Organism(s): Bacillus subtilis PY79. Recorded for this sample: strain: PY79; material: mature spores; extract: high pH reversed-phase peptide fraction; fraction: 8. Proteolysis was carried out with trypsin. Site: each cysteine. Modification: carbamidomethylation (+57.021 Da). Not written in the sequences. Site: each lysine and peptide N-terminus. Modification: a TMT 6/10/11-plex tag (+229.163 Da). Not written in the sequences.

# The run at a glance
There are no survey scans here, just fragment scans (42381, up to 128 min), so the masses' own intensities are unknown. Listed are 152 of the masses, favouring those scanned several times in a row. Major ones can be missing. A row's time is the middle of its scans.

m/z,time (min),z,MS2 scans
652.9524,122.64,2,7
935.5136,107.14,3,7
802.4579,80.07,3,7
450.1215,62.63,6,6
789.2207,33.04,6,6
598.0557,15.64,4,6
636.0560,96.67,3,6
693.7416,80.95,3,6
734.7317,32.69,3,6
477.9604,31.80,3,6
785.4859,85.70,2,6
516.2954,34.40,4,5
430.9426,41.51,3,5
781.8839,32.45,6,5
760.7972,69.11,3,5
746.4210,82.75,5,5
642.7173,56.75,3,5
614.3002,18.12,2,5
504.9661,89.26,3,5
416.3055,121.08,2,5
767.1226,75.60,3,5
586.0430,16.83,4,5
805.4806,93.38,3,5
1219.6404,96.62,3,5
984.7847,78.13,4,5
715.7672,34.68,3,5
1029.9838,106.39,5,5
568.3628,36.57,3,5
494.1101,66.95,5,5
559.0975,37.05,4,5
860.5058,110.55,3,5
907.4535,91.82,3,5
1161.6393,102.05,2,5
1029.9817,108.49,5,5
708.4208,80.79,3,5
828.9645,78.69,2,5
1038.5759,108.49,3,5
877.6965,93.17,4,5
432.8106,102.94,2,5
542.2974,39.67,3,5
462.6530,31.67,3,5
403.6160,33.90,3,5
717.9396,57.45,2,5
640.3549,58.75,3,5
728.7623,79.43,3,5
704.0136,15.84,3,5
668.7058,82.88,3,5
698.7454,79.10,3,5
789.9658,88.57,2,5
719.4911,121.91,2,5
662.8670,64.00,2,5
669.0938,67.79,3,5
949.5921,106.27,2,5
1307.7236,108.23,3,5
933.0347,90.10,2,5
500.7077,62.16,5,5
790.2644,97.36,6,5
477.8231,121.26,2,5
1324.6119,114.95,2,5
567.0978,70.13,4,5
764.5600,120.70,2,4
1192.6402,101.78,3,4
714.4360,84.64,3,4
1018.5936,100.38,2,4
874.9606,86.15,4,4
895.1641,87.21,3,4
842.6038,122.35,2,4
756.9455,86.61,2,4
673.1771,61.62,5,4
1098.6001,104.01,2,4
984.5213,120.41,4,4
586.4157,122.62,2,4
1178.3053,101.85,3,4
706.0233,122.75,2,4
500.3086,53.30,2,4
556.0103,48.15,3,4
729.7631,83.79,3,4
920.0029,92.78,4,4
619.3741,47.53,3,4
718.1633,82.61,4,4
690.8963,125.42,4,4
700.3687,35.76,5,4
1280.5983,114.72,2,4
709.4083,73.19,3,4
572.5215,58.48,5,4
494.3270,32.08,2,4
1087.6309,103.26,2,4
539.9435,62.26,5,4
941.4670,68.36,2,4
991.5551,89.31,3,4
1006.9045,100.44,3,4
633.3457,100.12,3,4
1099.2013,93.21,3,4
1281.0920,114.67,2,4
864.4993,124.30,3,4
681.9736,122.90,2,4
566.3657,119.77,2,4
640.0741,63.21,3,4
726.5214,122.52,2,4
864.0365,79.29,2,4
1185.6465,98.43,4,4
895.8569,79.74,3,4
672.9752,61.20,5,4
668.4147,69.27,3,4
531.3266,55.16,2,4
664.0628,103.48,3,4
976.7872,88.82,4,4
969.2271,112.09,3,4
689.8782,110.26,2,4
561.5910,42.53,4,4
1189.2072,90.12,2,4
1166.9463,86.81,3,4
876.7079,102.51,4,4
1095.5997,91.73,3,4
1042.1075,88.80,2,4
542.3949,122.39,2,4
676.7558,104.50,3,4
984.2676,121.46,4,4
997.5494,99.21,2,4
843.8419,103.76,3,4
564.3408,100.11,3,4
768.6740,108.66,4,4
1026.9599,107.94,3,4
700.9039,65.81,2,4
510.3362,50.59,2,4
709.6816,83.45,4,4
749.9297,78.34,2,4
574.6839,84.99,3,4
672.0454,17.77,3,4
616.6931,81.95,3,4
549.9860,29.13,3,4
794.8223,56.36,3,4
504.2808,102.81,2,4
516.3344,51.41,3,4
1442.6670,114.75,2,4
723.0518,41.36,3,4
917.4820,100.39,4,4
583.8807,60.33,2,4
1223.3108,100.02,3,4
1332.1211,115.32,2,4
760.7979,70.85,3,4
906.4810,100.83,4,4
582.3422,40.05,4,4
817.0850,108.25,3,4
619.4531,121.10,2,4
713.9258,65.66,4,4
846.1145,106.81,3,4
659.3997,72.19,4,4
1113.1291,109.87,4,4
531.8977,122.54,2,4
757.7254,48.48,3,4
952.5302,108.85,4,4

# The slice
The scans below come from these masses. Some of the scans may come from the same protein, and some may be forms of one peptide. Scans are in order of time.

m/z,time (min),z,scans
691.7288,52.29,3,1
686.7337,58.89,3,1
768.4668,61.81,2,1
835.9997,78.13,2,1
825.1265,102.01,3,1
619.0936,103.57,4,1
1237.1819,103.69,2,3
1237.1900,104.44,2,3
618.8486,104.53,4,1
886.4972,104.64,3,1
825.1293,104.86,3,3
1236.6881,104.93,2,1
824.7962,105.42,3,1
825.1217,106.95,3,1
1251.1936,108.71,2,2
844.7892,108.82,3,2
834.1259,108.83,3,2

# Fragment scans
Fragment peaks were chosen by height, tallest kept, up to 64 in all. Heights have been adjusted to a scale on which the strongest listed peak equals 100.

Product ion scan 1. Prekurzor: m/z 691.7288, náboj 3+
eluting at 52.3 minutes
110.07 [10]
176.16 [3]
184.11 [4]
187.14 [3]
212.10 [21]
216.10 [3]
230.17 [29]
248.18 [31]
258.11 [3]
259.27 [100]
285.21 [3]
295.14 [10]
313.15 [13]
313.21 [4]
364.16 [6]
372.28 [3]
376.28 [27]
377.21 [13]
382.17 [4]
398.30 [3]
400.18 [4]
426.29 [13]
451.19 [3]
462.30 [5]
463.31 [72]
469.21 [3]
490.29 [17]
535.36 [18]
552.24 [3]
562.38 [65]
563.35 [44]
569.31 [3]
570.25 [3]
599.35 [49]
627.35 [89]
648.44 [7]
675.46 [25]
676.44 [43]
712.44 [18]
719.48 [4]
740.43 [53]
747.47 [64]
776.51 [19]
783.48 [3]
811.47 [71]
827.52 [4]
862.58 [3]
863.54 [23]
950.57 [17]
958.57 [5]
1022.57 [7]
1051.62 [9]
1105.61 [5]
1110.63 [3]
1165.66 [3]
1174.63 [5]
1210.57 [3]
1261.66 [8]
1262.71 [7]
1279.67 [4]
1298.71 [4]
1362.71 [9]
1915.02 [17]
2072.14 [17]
Match: M[+15.9949]IHLAPNTSSTIVSK
Estimated confidence: confident
From: Iron-sulfur cluster assembly protein SufB (sufB, O32162)
Fragment annotation:
110.07	imm H
184.11	int PN-CO
212.10	int PN
216.10	int NT
230.17	cleaved tag
295.14	int PNT-H2O
313.15	int PNT
376.28	y1
377.21	b1
400.18	int PNTS
426.29	b2-CH4SO
462.30	a2
463.31	y2
490.29	b2
562.38	y3
563.35	b3-CH4SO
599.35	a3
627.35	b3
675.46	y4
676.44	b4-CH4SO
712.44	a4
740.43	b4
747.47	b5-CH4SO
776.51	y5
783.48	a5
811.47	b5
863.54	y6
950.57	y7
958.57	b7-CH4SO
1022.57	b7
1051.62	y8
1105.61	b8-H2O
1165.66	y9
1262.71	y10
1279.67	b10-H2O

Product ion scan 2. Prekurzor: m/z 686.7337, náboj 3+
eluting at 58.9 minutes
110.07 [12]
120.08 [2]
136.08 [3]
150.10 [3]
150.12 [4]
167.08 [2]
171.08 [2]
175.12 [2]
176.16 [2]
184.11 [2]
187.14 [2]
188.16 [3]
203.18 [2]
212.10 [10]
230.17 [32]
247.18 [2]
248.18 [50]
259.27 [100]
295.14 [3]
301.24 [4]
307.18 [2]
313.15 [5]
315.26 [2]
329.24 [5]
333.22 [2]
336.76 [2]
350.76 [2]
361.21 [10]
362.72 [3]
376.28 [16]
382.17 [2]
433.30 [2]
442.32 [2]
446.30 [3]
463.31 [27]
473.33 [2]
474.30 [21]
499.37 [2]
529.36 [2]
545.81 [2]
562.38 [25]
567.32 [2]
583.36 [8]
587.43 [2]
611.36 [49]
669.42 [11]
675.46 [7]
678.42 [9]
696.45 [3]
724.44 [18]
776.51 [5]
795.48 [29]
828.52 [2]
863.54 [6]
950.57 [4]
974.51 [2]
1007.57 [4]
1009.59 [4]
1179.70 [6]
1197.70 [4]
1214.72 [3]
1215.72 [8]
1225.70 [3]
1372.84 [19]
Match: MIHLAPNTSSTIVSK picked at isotope +1
Estimated confidence: confident
From: Iron-sulfur cluster assembly protein SufB (sufB, O32162)
Fragment annotation:
110.07	imm H
184.11	int PN-CO
212.10	int PN
230.17	cleaved tag
295.14	int PNT-H2O
313.15	int PNT
333.22	a1
361.21	b1
362.72	b4++
376.28	y1
446.30	a2
463.31	y2
474.30	b2
562.38	y3
583.36	a3
611.36	b3
675.46	y4
696.45	a4
724.44	b4
776.51	y5
795.48	b5
863.54	y6
950.57	y7

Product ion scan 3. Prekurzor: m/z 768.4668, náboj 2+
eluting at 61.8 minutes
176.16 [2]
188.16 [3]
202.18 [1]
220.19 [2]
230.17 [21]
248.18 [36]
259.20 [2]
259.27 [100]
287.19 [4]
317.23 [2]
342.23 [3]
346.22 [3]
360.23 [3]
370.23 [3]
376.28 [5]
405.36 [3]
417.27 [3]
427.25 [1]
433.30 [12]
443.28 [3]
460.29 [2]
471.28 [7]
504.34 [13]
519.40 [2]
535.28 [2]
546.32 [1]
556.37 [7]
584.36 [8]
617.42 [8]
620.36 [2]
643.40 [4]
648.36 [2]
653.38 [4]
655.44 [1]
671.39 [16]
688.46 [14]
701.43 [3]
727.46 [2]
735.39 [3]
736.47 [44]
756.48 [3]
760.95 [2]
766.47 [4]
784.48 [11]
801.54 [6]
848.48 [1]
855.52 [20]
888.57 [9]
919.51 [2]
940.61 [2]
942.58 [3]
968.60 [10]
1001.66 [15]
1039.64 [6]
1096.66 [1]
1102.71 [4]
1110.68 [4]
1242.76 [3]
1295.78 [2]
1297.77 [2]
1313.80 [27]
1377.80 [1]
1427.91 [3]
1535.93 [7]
Match: GM[+15.9949]TLSIALAGK
Estimated confidence: confident
From: Iron-sulfur cluster assembly protein SufB (sufB, O32162)
Fragment annotation:
230.17	cleaved tag
259.20	a1
287.19	b1
370.23	b2-CH4SO
376.28	y1
433.30	y2
471.28	b3-CH4SO
504.34	y3
535.28	b3
584.36	b4-CH4SO
617.42	y4
620.36	a4
648.36	b4
671.39	b5-CH4SO
688.46	y5
735.39	b5
736.47	precursor-CH4SO++
784.48	b6-CH4SO
801.54	y6
848.48	b6
855.52	b7-CH4SO
888.57	y7
919.51	b7
968.60	b8-CH4SO
1001.66	y8
1039.64	b9-CH4SO
1096.66	b10-CH4SO
1102.71	y9
1535.93	precursor

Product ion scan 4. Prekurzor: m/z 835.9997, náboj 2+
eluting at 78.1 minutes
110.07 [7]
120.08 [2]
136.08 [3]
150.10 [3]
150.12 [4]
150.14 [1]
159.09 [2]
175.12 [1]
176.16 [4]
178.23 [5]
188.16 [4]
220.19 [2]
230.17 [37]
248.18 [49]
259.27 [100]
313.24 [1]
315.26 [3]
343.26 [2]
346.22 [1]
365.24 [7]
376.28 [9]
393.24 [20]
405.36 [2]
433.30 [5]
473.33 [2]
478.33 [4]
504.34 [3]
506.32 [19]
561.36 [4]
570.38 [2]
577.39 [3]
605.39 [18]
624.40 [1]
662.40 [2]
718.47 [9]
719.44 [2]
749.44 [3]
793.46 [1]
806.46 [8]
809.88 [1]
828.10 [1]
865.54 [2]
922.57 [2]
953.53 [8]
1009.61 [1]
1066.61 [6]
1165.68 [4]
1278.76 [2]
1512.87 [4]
Match: YIVLFGSTGAGK
Estimated confidence: confident
From: Flagellar biosynthesis protein FlhF (flhF, Q01960)
Fragment annotation:
120.08	imm F
136.08	imm Y
230.17	cleaved tag
365.24	a1
376.28	y1
393.24	b1
433.30	y2
478.33	a2
504.34	y3
506.32	b2
561.36	y4
577.39	a3
605.39	b3
662.40	y5
718.47	b4
749.44	y6
806.46	y7
865.54	b5
922.57	b6
953.53	y8
1066.61	y9
1165.68	y10
1278.76	y11

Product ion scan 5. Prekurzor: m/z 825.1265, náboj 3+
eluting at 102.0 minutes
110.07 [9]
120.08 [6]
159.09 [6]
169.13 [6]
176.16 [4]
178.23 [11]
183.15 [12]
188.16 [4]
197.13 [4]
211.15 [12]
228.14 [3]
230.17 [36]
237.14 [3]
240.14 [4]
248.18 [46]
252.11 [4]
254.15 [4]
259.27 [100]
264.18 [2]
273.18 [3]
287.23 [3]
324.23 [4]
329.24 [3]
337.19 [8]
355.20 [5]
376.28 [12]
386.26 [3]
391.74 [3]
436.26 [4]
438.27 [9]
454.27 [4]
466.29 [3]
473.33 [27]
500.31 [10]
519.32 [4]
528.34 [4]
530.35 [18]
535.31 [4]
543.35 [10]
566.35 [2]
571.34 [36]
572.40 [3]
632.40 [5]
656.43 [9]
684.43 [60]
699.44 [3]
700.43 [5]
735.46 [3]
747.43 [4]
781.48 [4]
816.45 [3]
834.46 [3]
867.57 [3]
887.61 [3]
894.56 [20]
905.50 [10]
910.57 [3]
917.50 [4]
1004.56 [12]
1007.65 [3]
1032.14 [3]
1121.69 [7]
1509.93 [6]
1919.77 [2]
Match: FAALN[+0.9840]SAVWSGGSFIYVPK
Estimated confidence: confident
From: Iron-sulfur cluster assembly protein SufB (sufB, O32162)
Fragment annotation:
120.08	imm F
159.09	imm W
230.17	cleaved tag
376.28	y1
473.33	y2
519.32	b3
572.40	y3
632.40	b4
735.46	y4
747.43	b5
816.45	b6-H2O
834.46	b6
905.50	b7
1004.56	b8

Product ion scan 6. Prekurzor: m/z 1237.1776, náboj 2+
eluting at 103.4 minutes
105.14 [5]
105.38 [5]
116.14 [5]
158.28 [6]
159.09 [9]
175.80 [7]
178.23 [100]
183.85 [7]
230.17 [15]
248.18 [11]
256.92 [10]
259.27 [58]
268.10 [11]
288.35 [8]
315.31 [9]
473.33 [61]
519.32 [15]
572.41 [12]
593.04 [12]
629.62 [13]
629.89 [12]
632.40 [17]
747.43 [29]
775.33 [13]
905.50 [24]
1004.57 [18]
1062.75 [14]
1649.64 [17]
The same neutral mass as scan 5, in a different charge state. Shared peaks include that scan's b3, b4, b5, b7, b8, y2 and y3.
Match: FAALN[+0.9840]SAVWSGGSFIYVPK
Estimated confidence: probable
From: Iron-sulfur cluster assembly protein SufB (sufB, O32162)
Fragment annotation:
159.09	imm W
230.17	cleaved tag
473.33	y2
519.32	b3
572.41	y3
632.40	b4
747.43	b5
905.50	b7
1004.57	b8

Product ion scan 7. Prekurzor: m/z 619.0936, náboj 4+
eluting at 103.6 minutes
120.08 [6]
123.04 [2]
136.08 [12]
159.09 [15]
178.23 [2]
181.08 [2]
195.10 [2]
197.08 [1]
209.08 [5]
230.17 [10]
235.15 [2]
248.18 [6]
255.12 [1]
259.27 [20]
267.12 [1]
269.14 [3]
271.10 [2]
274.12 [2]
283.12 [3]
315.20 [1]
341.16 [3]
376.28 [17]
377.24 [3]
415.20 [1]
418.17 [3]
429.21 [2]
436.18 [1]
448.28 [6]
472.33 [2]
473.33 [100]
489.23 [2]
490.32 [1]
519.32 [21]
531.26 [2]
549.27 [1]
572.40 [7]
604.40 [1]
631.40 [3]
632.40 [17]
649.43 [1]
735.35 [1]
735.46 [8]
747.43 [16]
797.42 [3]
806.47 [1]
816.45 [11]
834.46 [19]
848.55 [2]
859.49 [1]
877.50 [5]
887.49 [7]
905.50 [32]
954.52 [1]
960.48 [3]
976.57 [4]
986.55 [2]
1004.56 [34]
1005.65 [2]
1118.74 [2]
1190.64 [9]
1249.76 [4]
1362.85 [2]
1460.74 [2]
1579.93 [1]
Same neutral mass as scan 6, in a different charge state and at about the same time. The peaks in common include that scan's b3, b4, b5, b7, b8, y2 and y3.
Match: FAALN[+0.9840]SAVWSGGSFIYVPK
Estimated confidence: confident
From: Iron-sulfur cluster assembly protein SufB (sufB, O32162)
Fragment annotation:
120.08	imm F
136.08	imm Y
159.09	imm W
230.17	cleaved tag
274.12	int WS
376.28	y1
377.24	b1
448.28	b2
473.33	y2
519.32	b3
572.40	y3
604.40	a4
632.40	b4
735.46	y4
747.43	b5
806.47	a6
816.45	b6-H2O
834.46	b6
848.55	y5
877.50	a7
887.49	b7-H2O
905.50	b7
976.57	a8
986.55	b8-H2O
1004.56	b8
1190.64	b9
1460.74	b13-H2O

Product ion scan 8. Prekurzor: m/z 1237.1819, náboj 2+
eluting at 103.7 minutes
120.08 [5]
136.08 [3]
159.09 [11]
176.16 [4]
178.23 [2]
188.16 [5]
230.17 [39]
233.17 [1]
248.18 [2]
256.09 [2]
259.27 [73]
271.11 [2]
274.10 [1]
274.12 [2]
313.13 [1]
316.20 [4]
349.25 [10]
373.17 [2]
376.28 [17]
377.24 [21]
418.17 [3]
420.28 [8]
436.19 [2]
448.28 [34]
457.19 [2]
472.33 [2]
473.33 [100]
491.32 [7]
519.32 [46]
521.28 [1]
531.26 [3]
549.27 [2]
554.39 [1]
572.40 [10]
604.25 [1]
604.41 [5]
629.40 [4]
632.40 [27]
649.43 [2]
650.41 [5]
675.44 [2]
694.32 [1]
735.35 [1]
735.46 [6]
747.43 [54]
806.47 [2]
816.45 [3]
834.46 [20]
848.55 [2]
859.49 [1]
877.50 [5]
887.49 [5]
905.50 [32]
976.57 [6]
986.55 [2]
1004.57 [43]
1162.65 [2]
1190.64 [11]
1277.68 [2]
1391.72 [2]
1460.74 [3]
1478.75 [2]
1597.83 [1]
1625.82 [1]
The same neutral mass as scan 7, at another charge and at about the same time. Shared peaks include scan 7's b7, b8, b9, y1, y2, y3, y4 and y5.
Match: FAALN[+0.9840]SAVWSGGSFIYVPK
Estimated confidence: confident
From: Iron-sulfur cluster assembly protein SufB (sufB, O32162)
Fragment annotation:
120.08	imm F
136.08	imm Y
159.09	imm W
230.17	cleaved tag
256.09	int N[+0.9840]SA-H2O
274.10	int N[+0.9840]SA
274.12	int WS
349.25	a1
373.17	int N[+0.9840]SAV
376.28	y1
377.24	b1
420.28	a2
448.28	b2
473.33	y2
491.32	a3
519.32	b3
554.39	y3-H2O
572.40	y3
604.41	a4
632.40	b4
735.46	y4
747.43	b5
806.47	a6
816.45	b6-H2O
834.46	b6
848.55	y5
877.50	a7
887.49	b7-H2O
905.50	b7
976.57	a8
986.55	b8-H2O
1004.57	b8
1162.65	a9
1190.64	b9
1277.68	b10
1391.72	b12
1460.74	b13-H2O
1478.75	b13
1597.83	a14
1625.82	b14

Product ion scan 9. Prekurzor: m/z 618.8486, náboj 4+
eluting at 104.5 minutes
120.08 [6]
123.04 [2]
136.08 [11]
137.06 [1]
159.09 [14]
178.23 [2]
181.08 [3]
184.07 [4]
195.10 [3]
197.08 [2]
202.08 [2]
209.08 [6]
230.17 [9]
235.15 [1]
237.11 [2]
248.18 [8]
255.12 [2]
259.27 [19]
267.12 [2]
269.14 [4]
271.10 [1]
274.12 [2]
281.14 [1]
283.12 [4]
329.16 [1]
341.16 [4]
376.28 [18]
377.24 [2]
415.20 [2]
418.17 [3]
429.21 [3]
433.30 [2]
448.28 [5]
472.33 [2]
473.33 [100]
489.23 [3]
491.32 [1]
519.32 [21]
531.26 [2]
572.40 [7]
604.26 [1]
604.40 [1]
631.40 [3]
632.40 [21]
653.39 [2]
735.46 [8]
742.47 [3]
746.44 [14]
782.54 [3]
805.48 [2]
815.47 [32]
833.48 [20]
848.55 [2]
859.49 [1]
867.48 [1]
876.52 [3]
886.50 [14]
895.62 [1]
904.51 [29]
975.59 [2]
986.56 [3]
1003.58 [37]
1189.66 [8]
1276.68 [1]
Compared with scan 6, this peptide measures about 0.98 Da lighter. The peaks in common include that scan's b3, b4, y2 and y3. Moved by the same mass: that scan's b5 to 746.44, b7 to 904.51, b8 to 1003.58.
Match: FAALNSAVWSGGSFIYVPK
Estimated confidence: confident
From: Iron-sulfur cluster assembly protein SufB (sufB, O32162)
Fragment annotation:
120.08	imm F
136.08	imm Y
159.09	imm W
184.07	int NS-H2O
202.08	int NS
230.17	cleaved tag
274.12	int WS
376.28	y1
377.24	b1
448.28	b2
473.33	y2
491.32	a3
519.32	b3
572.40	y3
604.40	a4
632.40	b4
735.46	y4
746.44	b5
805.48	a6
815.47	b6-H2O
833.48	b6
848.55	y5
876.52	a7
886.50	b7-H2O
904.51	b7
975.59	a8
986.56	b8-NH3
1003.58	b8
1189.66	b9
1276.68	b10

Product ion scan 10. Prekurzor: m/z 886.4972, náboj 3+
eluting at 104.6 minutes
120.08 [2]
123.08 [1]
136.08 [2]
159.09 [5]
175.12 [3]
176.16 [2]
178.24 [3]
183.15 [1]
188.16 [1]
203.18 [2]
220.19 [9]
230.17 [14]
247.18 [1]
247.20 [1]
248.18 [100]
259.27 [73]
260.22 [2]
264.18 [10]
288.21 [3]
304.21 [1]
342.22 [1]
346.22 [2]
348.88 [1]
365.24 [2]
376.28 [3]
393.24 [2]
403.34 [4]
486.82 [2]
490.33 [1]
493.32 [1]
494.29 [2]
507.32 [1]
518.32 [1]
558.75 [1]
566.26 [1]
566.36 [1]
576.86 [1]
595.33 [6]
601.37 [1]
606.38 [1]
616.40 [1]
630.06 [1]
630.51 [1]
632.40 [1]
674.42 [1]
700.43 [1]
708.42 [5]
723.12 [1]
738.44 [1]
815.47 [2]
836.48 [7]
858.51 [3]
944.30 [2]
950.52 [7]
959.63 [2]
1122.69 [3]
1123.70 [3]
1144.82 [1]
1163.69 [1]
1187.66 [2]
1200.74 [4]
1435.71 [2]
Match: YTTIQNWANNVYNLVTKR picked at isotope +1
Estimated confidence: probable
From: Iron-sulfur cluster assembly protein SufB (sufB, O32162)
Fragment annotation:
136.08	imm Y
159.09	imm W
175.12	y1
230.17	cleaved tag
365.24	a1
393.24	b1
494.29	b2
595.33	b3
616.40	y3-NH3
708.42	b4
836.48	b5
950.52	b6
959.63	y6
1122.69	y7
1123.70	y7 13C
1435.71	b10

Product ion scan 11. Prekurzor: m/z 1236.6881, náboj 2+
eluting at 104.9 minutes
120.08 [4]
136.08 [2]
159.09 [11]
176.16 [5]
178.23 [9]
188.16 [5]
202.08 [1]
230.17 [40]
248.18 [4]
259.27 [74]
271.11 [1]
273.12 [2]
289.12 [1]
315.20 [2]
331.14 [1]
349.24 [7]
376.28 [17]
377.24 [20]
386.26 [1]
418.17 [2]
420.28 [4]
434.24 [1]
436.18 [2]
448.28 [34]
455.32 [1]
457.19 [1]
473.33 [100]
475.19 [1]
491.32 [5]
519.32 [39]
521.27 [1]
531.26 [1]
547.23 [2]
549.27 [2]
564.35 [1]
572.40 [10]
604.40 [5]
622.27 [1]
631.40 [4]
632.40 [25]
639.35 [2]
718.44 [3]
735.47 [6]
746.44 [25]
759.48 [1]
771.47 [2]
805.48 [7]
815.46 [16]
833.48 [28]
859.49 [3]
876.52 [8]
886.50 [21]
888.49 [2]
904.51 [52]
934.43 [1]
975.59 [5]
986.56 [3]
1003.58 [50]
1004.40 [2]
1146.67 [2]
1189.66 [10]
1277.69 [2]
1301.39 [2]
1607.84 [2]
Same neutral mass as scan 9, in a different charge state and at about the same time. Recurring here: that scan's b6, b7, b8, b9, y1, y2, y3 and y4.
Match: FAALNSAVWSGGSFIYVPK
Estimated confidence: confident
From: Iron-sulfur cluster assembly protein SufB (sufB, O32162)
Fragment annotation:
120.08	imm F
136.08	imm Y
159.09	imm W
202.08	int NS
230.17	cleaved tag
273.12	int NSA
289.12	int SGGS
331.14	int WSG
349.24	a1
376.28	y1
377.24	b1
420.28	a2
448.28	b2
455.32	y2-H2O
473.33	y2
491.32	a3
519.32	b3
572.40	y3
604.40	a4
632.40	b4
718.44	a5
735.47	y4
746.44	b5
805.48	a6
815.46	b6-H2O
833.48	b6
876.52	a7
886.50	b7-H2O
904.51	b7
975.59	a8
986.56	b8-NH3
1003.58	b8
1189.66	b9

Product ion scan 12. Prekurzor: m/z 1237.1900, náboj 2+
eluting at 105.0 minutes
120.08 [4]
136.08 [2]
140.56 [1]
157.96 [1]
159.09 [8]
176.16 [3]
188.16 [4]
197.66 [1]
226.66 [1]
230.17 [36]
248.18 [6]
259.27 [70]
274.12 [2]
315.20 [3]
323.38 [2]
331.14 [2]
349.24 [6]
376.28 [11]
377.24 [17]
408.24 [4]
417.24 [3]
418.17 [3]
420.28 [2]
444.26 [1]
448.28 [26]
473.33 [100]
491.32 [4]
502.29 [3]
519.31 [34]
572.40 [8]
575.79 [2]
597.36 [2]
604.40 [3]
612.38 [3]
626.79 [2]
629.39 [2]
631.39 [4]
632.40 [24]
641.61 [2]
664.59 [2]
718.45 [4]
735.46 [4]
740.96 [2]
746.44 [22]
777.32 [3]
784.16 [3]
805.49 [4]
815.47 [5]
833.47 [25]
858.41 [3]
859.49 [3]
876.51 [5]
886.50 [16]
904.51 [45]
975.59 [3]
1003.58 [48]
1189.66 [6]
Match: FAALNSAVWSGGSFIYVPK picked at isotope +1
Estimated confidence: confident
From: Iron-sulfur cluster assembly protein SufB (sufB, O32162)
Fragment annotation:
120.08	imm F
136.08	imm Y
159.09	imm W
230.17	cleaved tag
274.12	int WS
331.14	int WSG
349.24	a1
376.28	y1
377.24	b1
420.28	a2
448.28	b2
473.33	y2
491.32	a3
519.31	b3
572.40	y3
604.40	a4
632.40	b4
718.45	a5
735.46	y4
746.44	b5
805.49	a6
815.47	b6-H2O
833.47	b6
876.51	a7
886.50	b7-H2O
904.51	b7
975.59	a8
1003.58	b8
1189.66	b9

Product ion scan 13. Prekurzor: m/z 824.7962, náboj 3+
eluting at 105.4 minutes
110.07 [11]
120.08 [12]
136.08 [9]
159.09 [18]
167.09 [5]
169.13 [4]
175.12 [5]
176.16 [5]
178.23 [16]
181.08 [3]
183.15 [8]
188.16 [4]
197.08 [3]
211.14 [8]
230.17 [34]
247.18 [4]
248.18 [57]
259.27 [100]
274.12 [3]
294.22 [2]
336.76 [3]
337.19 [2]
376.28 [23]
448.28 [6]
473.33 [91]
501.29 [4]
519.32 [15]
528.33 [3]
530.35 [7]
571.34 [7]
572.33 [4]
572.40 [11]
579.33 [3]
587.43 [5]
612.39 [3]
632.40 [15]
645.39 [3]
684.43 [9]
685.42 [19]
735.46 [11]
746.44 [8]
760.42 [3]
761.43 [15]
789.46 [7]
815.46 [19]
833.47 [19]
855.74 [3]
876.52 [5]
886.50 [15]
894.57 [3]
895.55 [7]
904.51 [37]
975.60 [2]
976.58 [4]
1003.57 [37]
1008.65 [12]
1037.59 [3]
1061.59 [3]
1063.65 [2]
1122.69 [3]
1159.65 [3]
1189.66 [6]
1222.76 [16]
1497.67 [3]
The same neutral mass as scan 9, at another charge. Recurring here: that scan's b6, b7, b8, b9, y1, y2, y3 and y4.
Match: FAALNSAVWSGGSFIYVPK
Estimated confidence: confident
From: Iron-sulfur cluster assembly protein SufB (sufB, O32162)
Fragment annotation:
120.08	imm F
136.08	imm Y
159.09	imm W
230.17	cleaved tag
274.12	int WS
376.28	y1
448.28	b2
473.33	y2
519.32	b3
572.40	y3
632.40	b4
735.46	y4
746.44	b5
815.46	b6-H2O
833.47	b6
876.52	a7
886.50	b7-H2O
904.51	b7
1003.57	b8
1189.66	b9

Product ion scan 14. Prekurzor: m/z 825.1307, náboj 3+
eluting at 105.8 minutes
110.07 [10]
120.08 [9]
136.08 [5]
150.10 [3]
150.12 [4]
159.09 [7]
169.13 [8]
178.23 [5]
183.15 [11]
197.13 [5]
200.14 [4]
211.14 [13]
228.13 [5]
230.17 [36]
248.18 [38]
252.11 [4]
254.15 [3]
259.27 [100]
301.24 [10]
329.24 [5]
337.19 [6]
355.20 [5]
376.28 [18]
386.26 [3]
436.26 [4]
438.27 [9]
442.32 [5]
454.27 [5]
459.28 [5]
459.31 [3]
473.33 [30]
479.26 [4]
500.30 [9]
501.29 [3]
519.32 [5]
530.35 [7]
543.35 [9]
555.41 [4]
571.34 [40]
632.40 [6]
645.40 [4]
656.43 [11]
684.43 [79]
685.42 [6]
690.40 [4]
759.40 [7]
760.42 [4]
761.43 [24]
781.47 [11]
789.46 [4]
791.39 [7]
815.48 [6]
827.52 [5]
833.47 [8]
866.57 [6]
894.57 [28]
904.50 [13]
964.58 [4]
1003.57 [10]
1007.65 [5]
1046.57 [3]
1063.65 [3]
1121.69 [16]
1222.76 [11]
Match: FAALNSAVWSGGSFIYVPK picked at isotope +1
Estimated confidence: likely
From: Iron-sulfur cluster assembly protein SufB (sufB, O32162), if the peptide is right
Fragment annotation:
120.08	imm F
136.08	imm Y
159.09	imm W
230.17	cleaved tag
376.28	y1
473.33	y2
519.32	b3
632.40	b4
833.47	b6
904.50	b7
1003.57	b8

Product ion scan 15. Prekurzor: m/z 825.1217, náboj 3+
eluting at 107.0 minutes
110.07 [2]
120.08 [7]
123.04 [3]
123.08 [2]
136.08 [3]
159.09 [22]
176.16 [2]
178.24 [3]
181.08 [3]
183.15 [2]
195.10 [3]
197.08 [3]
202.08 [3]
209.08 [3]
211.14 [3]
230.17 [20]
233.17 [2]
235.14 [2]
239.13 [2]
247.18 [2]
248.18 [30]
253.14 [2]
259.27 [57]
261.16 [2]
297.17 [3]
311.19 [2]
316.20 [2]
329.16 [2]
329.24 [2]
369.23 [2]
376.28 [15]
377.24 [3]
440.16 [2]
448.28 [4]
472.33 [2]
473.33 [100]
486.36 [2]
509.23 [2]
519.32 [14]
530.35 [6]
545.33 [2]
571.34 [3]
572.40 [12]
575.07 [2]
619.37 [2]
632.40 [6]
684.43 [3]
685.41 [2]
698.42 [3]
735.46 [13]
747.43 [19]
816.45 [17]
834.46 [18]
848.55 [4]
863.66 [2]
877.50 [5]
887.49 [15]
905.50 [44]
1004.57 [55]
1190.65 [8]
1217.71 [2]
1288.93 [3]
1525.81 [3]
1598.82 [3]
The same neutral mass as scan 7, in a different charge state, but 3 min later. The peaks in common include that scan's b7, b8, b9, y1, y2, y3, y4 and y5.
Match: FAALN[+0.9840]SAVWSGGSFIYVPK
Estimated confidence: confident
From: Iron-sulfur cluster assembly protein SufB (sufB, O32162)
Fragment annotation:
120.08	imm F
136.08	imm Y
159.09	imm W
202.08	int SGG
230.17	cleaved tag
233.17	int FI-CO
261.16	int FI
376.28	y1
377.24	b1
448.28	b2
473.33	y2
519.32	b3
572.40	y3
632.40	b4
735.46	y4
747.43	b5
816.45	b6-H2O
834.46	b6
848.55	y5
877.50	a7
887.49	b7-H2O
905.50	b7
1004.57	b8
1190.65	b9

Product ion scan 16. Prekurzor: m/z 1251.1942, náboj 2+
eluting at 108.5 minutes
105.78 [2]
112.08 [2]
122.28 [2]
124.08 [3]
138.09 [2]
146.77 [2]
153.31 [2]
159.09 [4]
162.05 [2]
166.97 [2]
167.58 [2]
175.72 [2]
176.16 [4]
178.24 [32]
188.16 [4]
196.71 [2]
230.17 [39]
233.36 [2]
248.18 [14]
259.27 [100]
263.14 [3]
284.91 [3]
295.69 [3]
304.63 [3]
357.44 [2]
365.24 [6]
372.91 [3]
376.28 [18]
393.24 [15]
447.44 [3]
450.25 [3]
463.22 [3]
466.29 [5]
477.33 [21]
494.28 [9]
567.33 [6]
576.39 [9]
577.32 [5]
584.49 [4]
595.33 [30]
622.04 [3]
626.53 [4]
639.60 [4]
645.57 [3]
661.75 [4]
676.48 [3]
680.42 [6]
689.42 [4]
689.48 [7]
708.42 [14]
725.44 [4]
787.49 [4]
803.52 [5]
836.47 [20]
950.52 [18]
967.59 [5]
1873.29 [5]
Match: YTTIQNWANNVYNLVTK picked at isotope +1
Estimated confidence: probable
From: Iron-sulfur cluster assembly protein SufB (sufB, O32162)
Fragment annotation:
159.09	imm W
230.17	cleaved tag
365.24	a1
376.28	y1
393.24	b1
466.29	a2
477.33	y2
494.28	b2
567.33	a3
576.39	y3
577.32	b3-H2O
595.33	b3
680.42	a4
689.48	y4
708.42	b4
803.52	y5
836.47	b5
950.52	b6

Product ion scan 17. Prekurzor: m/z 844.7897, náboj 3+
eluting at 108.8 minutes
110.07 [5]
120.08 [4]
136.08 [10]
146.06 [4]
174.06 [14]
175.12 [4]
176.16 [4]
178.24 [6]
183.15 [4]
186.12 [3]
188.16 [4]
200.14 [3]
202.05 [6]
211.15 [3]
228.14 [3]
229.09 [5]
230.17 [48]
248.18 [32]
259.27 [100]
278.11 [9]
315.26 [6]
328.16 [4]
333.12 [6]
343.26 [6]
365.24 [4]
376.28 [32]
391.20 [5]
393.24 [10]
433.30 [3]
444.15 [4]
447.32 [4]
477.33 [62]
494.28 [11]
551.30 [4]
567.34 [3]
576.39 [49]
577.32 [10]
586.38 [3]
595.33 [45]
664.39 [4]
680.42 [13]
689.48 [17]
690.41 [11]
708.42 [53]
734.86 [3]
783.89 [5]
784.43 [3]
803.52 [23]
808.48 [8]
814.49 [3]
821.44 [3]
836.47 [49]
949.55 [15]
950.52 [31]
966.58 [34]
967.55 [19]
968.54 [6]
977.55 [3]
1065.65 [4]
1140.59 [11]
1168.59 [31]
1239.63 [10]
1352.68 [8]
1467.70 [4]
Match: YTTIQNW[+31.9898]ANNVYNLVTK
Estimated confidence: probable
From: Iron-sulfur cluster assembly protein SufB (sufB, O32162)
Fragment annotation:
136.08	imm Y
200.14	int NL-CO
228.14	int NL
229.09	int NN
230.17	cleaved tag
278.11	int YN
328.16	int NNV
333.12	int NW[+31.9898]
365.24	a1
376.28	y1
391.20	int YNL
393.24	b1
477.33	y2
494.28	b2
567.34	a3
576.39	y3
577.32	b3-H2O
595.33	b3
680.42	a4
689.48	y4
690.41	b4-H2O
708.42	b4
803.52	y5
808.48	a5
836.47	b5
950.52	b6
966.58	y6
1065.65	y7
1140.59	a7
1168.59	b7
1239.63	b8
1467.70	b10

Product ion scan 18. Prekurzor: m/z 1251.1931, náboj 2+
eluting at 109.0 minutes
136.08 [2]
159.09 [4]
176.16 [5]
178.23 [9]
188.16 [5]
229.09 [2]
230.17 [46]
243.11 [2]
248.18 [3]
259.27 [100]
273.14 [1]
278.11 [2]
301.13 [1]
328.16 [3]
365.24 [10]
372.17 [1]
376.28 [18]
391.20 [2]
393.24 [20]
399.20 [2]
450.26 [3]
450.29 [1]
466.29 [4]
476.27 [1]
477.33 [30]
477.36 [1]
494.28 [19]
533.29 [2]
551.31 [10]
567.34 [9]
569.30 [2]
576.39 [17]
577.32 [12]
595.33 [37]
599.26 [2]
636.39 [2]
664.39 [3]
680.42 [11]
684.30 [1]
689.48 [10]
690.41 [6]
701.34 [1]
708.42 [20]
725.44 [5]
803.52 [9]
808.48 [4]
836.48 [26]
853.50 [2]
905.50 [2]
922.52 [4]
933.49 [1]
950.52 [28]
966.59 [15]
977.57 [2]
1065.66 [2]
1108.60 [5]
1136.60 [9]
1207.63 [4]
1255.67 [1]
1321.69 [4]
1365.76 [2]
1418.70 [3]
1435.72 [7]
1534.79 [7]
Match: YTTIQNWANNVYNLVTK picked at isotope +1
Estimated confidence: confident
From: Iron-sulfur cluster assembly protein SufB (sufB, O32162)
Fragment annotation:
136.08	imm Y
159.09	imm W
229.09	int NN
230.17	cleaved tag
243.11	int QN
273.14	int NW-CO
278.11	int YN
301.13	int NW
328.16	int NNV
365.24	a1
372.17	int NWA
376.28	y1
391.20	int YNL
393.24	b1
399.20	int ANNV
466.29	a2
476.27	b2-H2O
477.33	y2
494.28	b2
567.34	a3
576.39	y3
577.32	b3-H2O
595.33	b3
680.42	a4
689.48	y4
690.41	b4-H2O
708.42	b4
803.52	y5
808.48	a5
836.48	b5
922.52	a6
933.49	b6-NH3
950.52	b6
966.59	y6
1065.66	y7
1108.60	a7
1136.60	b7
1207.63	b8
1321.69	b9
1418.70	b10-NH3
1435.72	b10
1534.79	b11

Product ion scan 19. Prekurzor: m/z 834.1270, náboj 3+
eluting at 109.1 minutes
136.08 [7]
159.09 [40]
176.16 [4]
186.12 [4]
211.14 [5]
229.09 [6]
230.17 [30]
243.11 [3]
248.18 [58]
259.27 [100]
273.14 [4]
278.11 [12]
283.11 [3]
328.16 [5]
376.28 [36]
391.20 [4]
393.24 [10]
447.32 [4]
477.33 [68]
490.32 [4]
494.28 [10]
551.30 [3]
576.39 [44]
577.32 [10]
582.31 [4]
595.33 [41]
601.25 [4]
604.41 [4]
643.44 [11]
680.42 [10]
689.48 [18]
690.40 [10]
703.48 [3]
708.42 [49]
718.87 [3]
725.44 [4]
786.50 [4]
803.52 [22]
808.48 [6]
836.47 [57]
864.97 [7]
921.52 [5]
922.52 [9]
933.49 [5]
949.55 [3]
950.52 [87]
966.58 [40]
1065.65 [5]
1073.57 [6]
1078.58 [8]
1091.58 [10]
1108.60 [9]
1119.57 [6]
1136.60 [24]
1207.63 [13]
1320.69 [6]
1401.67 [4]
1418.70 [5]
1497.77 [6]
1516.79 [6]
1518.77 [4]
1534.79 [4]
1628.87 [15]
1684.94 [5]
Compared with scan 17, the neutral mass is about 31.99 Da lighter. Shared peaks include scan 17's b6, y1, y2, y3, y4, y5, y6 and y7. Shifted by that mass: scan 17's b7 to 1136.60, b8 to 1207.63.
Match: YTTIQNWANNVYNLVTK
Estimated confidence: confident
From: Iron-sulfur cluster assembly protein SufB (sufB, O32162)
Fragment annotation:
136.08	imm Y
159.09	imm W
229.09	int NN
230.17	cleaved tag
243.11	int QN
278.11	int YN
328.16	int NNV
376.28	y1
391.20	int YNL
393.24	b1
477.33	y2
494.28	b2
576.39	y3
577.32	b3-H2O
595.33	b3
680.42	a4
689.48	y4
690.40	b4-H2O
708.42	b4
786.50	y5-NH3
803.52	y5
808.48	a5
836.47	b5
922.52	a6
933.49	b6-NH3
949.55	y6-NH3
950.52	b6
966.58	y6
1065.65	y7
1108.60	a7
1119.57	b7-NH3
1136.60	b7
1207.63	b8
1418.70	b10-NH3
1516.79	b11-H2O
1534.79	b11

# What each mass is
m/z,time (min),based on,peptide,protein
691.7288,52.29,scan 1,M[+15.9949]IHLAPNTSSTIVSK,sufB
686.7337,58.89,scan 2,MIHLAPNTSSTIVSK picked at isotope +1,sufB
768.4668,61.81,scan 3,GM[+15.9949]TLSIALAGK,sufB
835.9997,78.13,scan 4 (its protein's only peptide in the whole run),YIVLFGSTGAGK,flhF (rests on one peptide)
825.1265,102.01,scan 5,FAALN[+0.9840]SAVWSGGSFIYVPK,sufB
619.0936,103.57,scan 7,FAALN[+0.9840]SAVWSGGSFIYVPK,sufB
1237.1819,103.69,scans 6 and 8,FAALN[+0.9840]SAVWSGGSFIYVPK,sufB
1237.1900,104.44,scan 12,FAALNSAVWSGGSFIYVPK picked at isotope +1,sufB
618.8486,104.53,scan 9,FAALNSAVWSGGSFIYVPK,sufB
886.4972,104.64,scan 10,YTTIQNWANNVYNLVTKR picked at isotope +1,sufB
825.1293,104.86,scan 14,FAALNSAVWSGGSFIYVPK picked at isotope +1 (uncertain),"sufB, if the peptide is right"
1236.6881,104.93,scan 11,FAALNSAVWSGGSFIYVPK,sufB
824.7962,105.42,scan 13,FAALNSAVWSGGSFIYVPK,sufB
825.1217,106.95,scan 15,FAALN[+0.9840]SAVWSGGSFIYVPK,sufB
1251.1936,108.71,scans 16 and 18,YTTIQNWANNVYNLVTK picked at isotope +1,sufB
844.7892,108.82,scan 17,YTTIQNW[+31.9898]ANNVYNLVTK,sufB
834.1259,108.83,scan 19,YTTIQNWANNVYNLVTK,sufB

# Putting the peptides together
- Scans 1, 2, 3, 5, 6, 7, 8, 9, 10, 11, 12, 13, 15, 16, 17, 18 and 19: 5 peptides of Iron-sulfur cluster assembly protein SufB (sufB, O32162). These scans cover residues 172-190, 258-275, 311-321 and 331-345 of its 465 residues. Scan 14 may belong here too.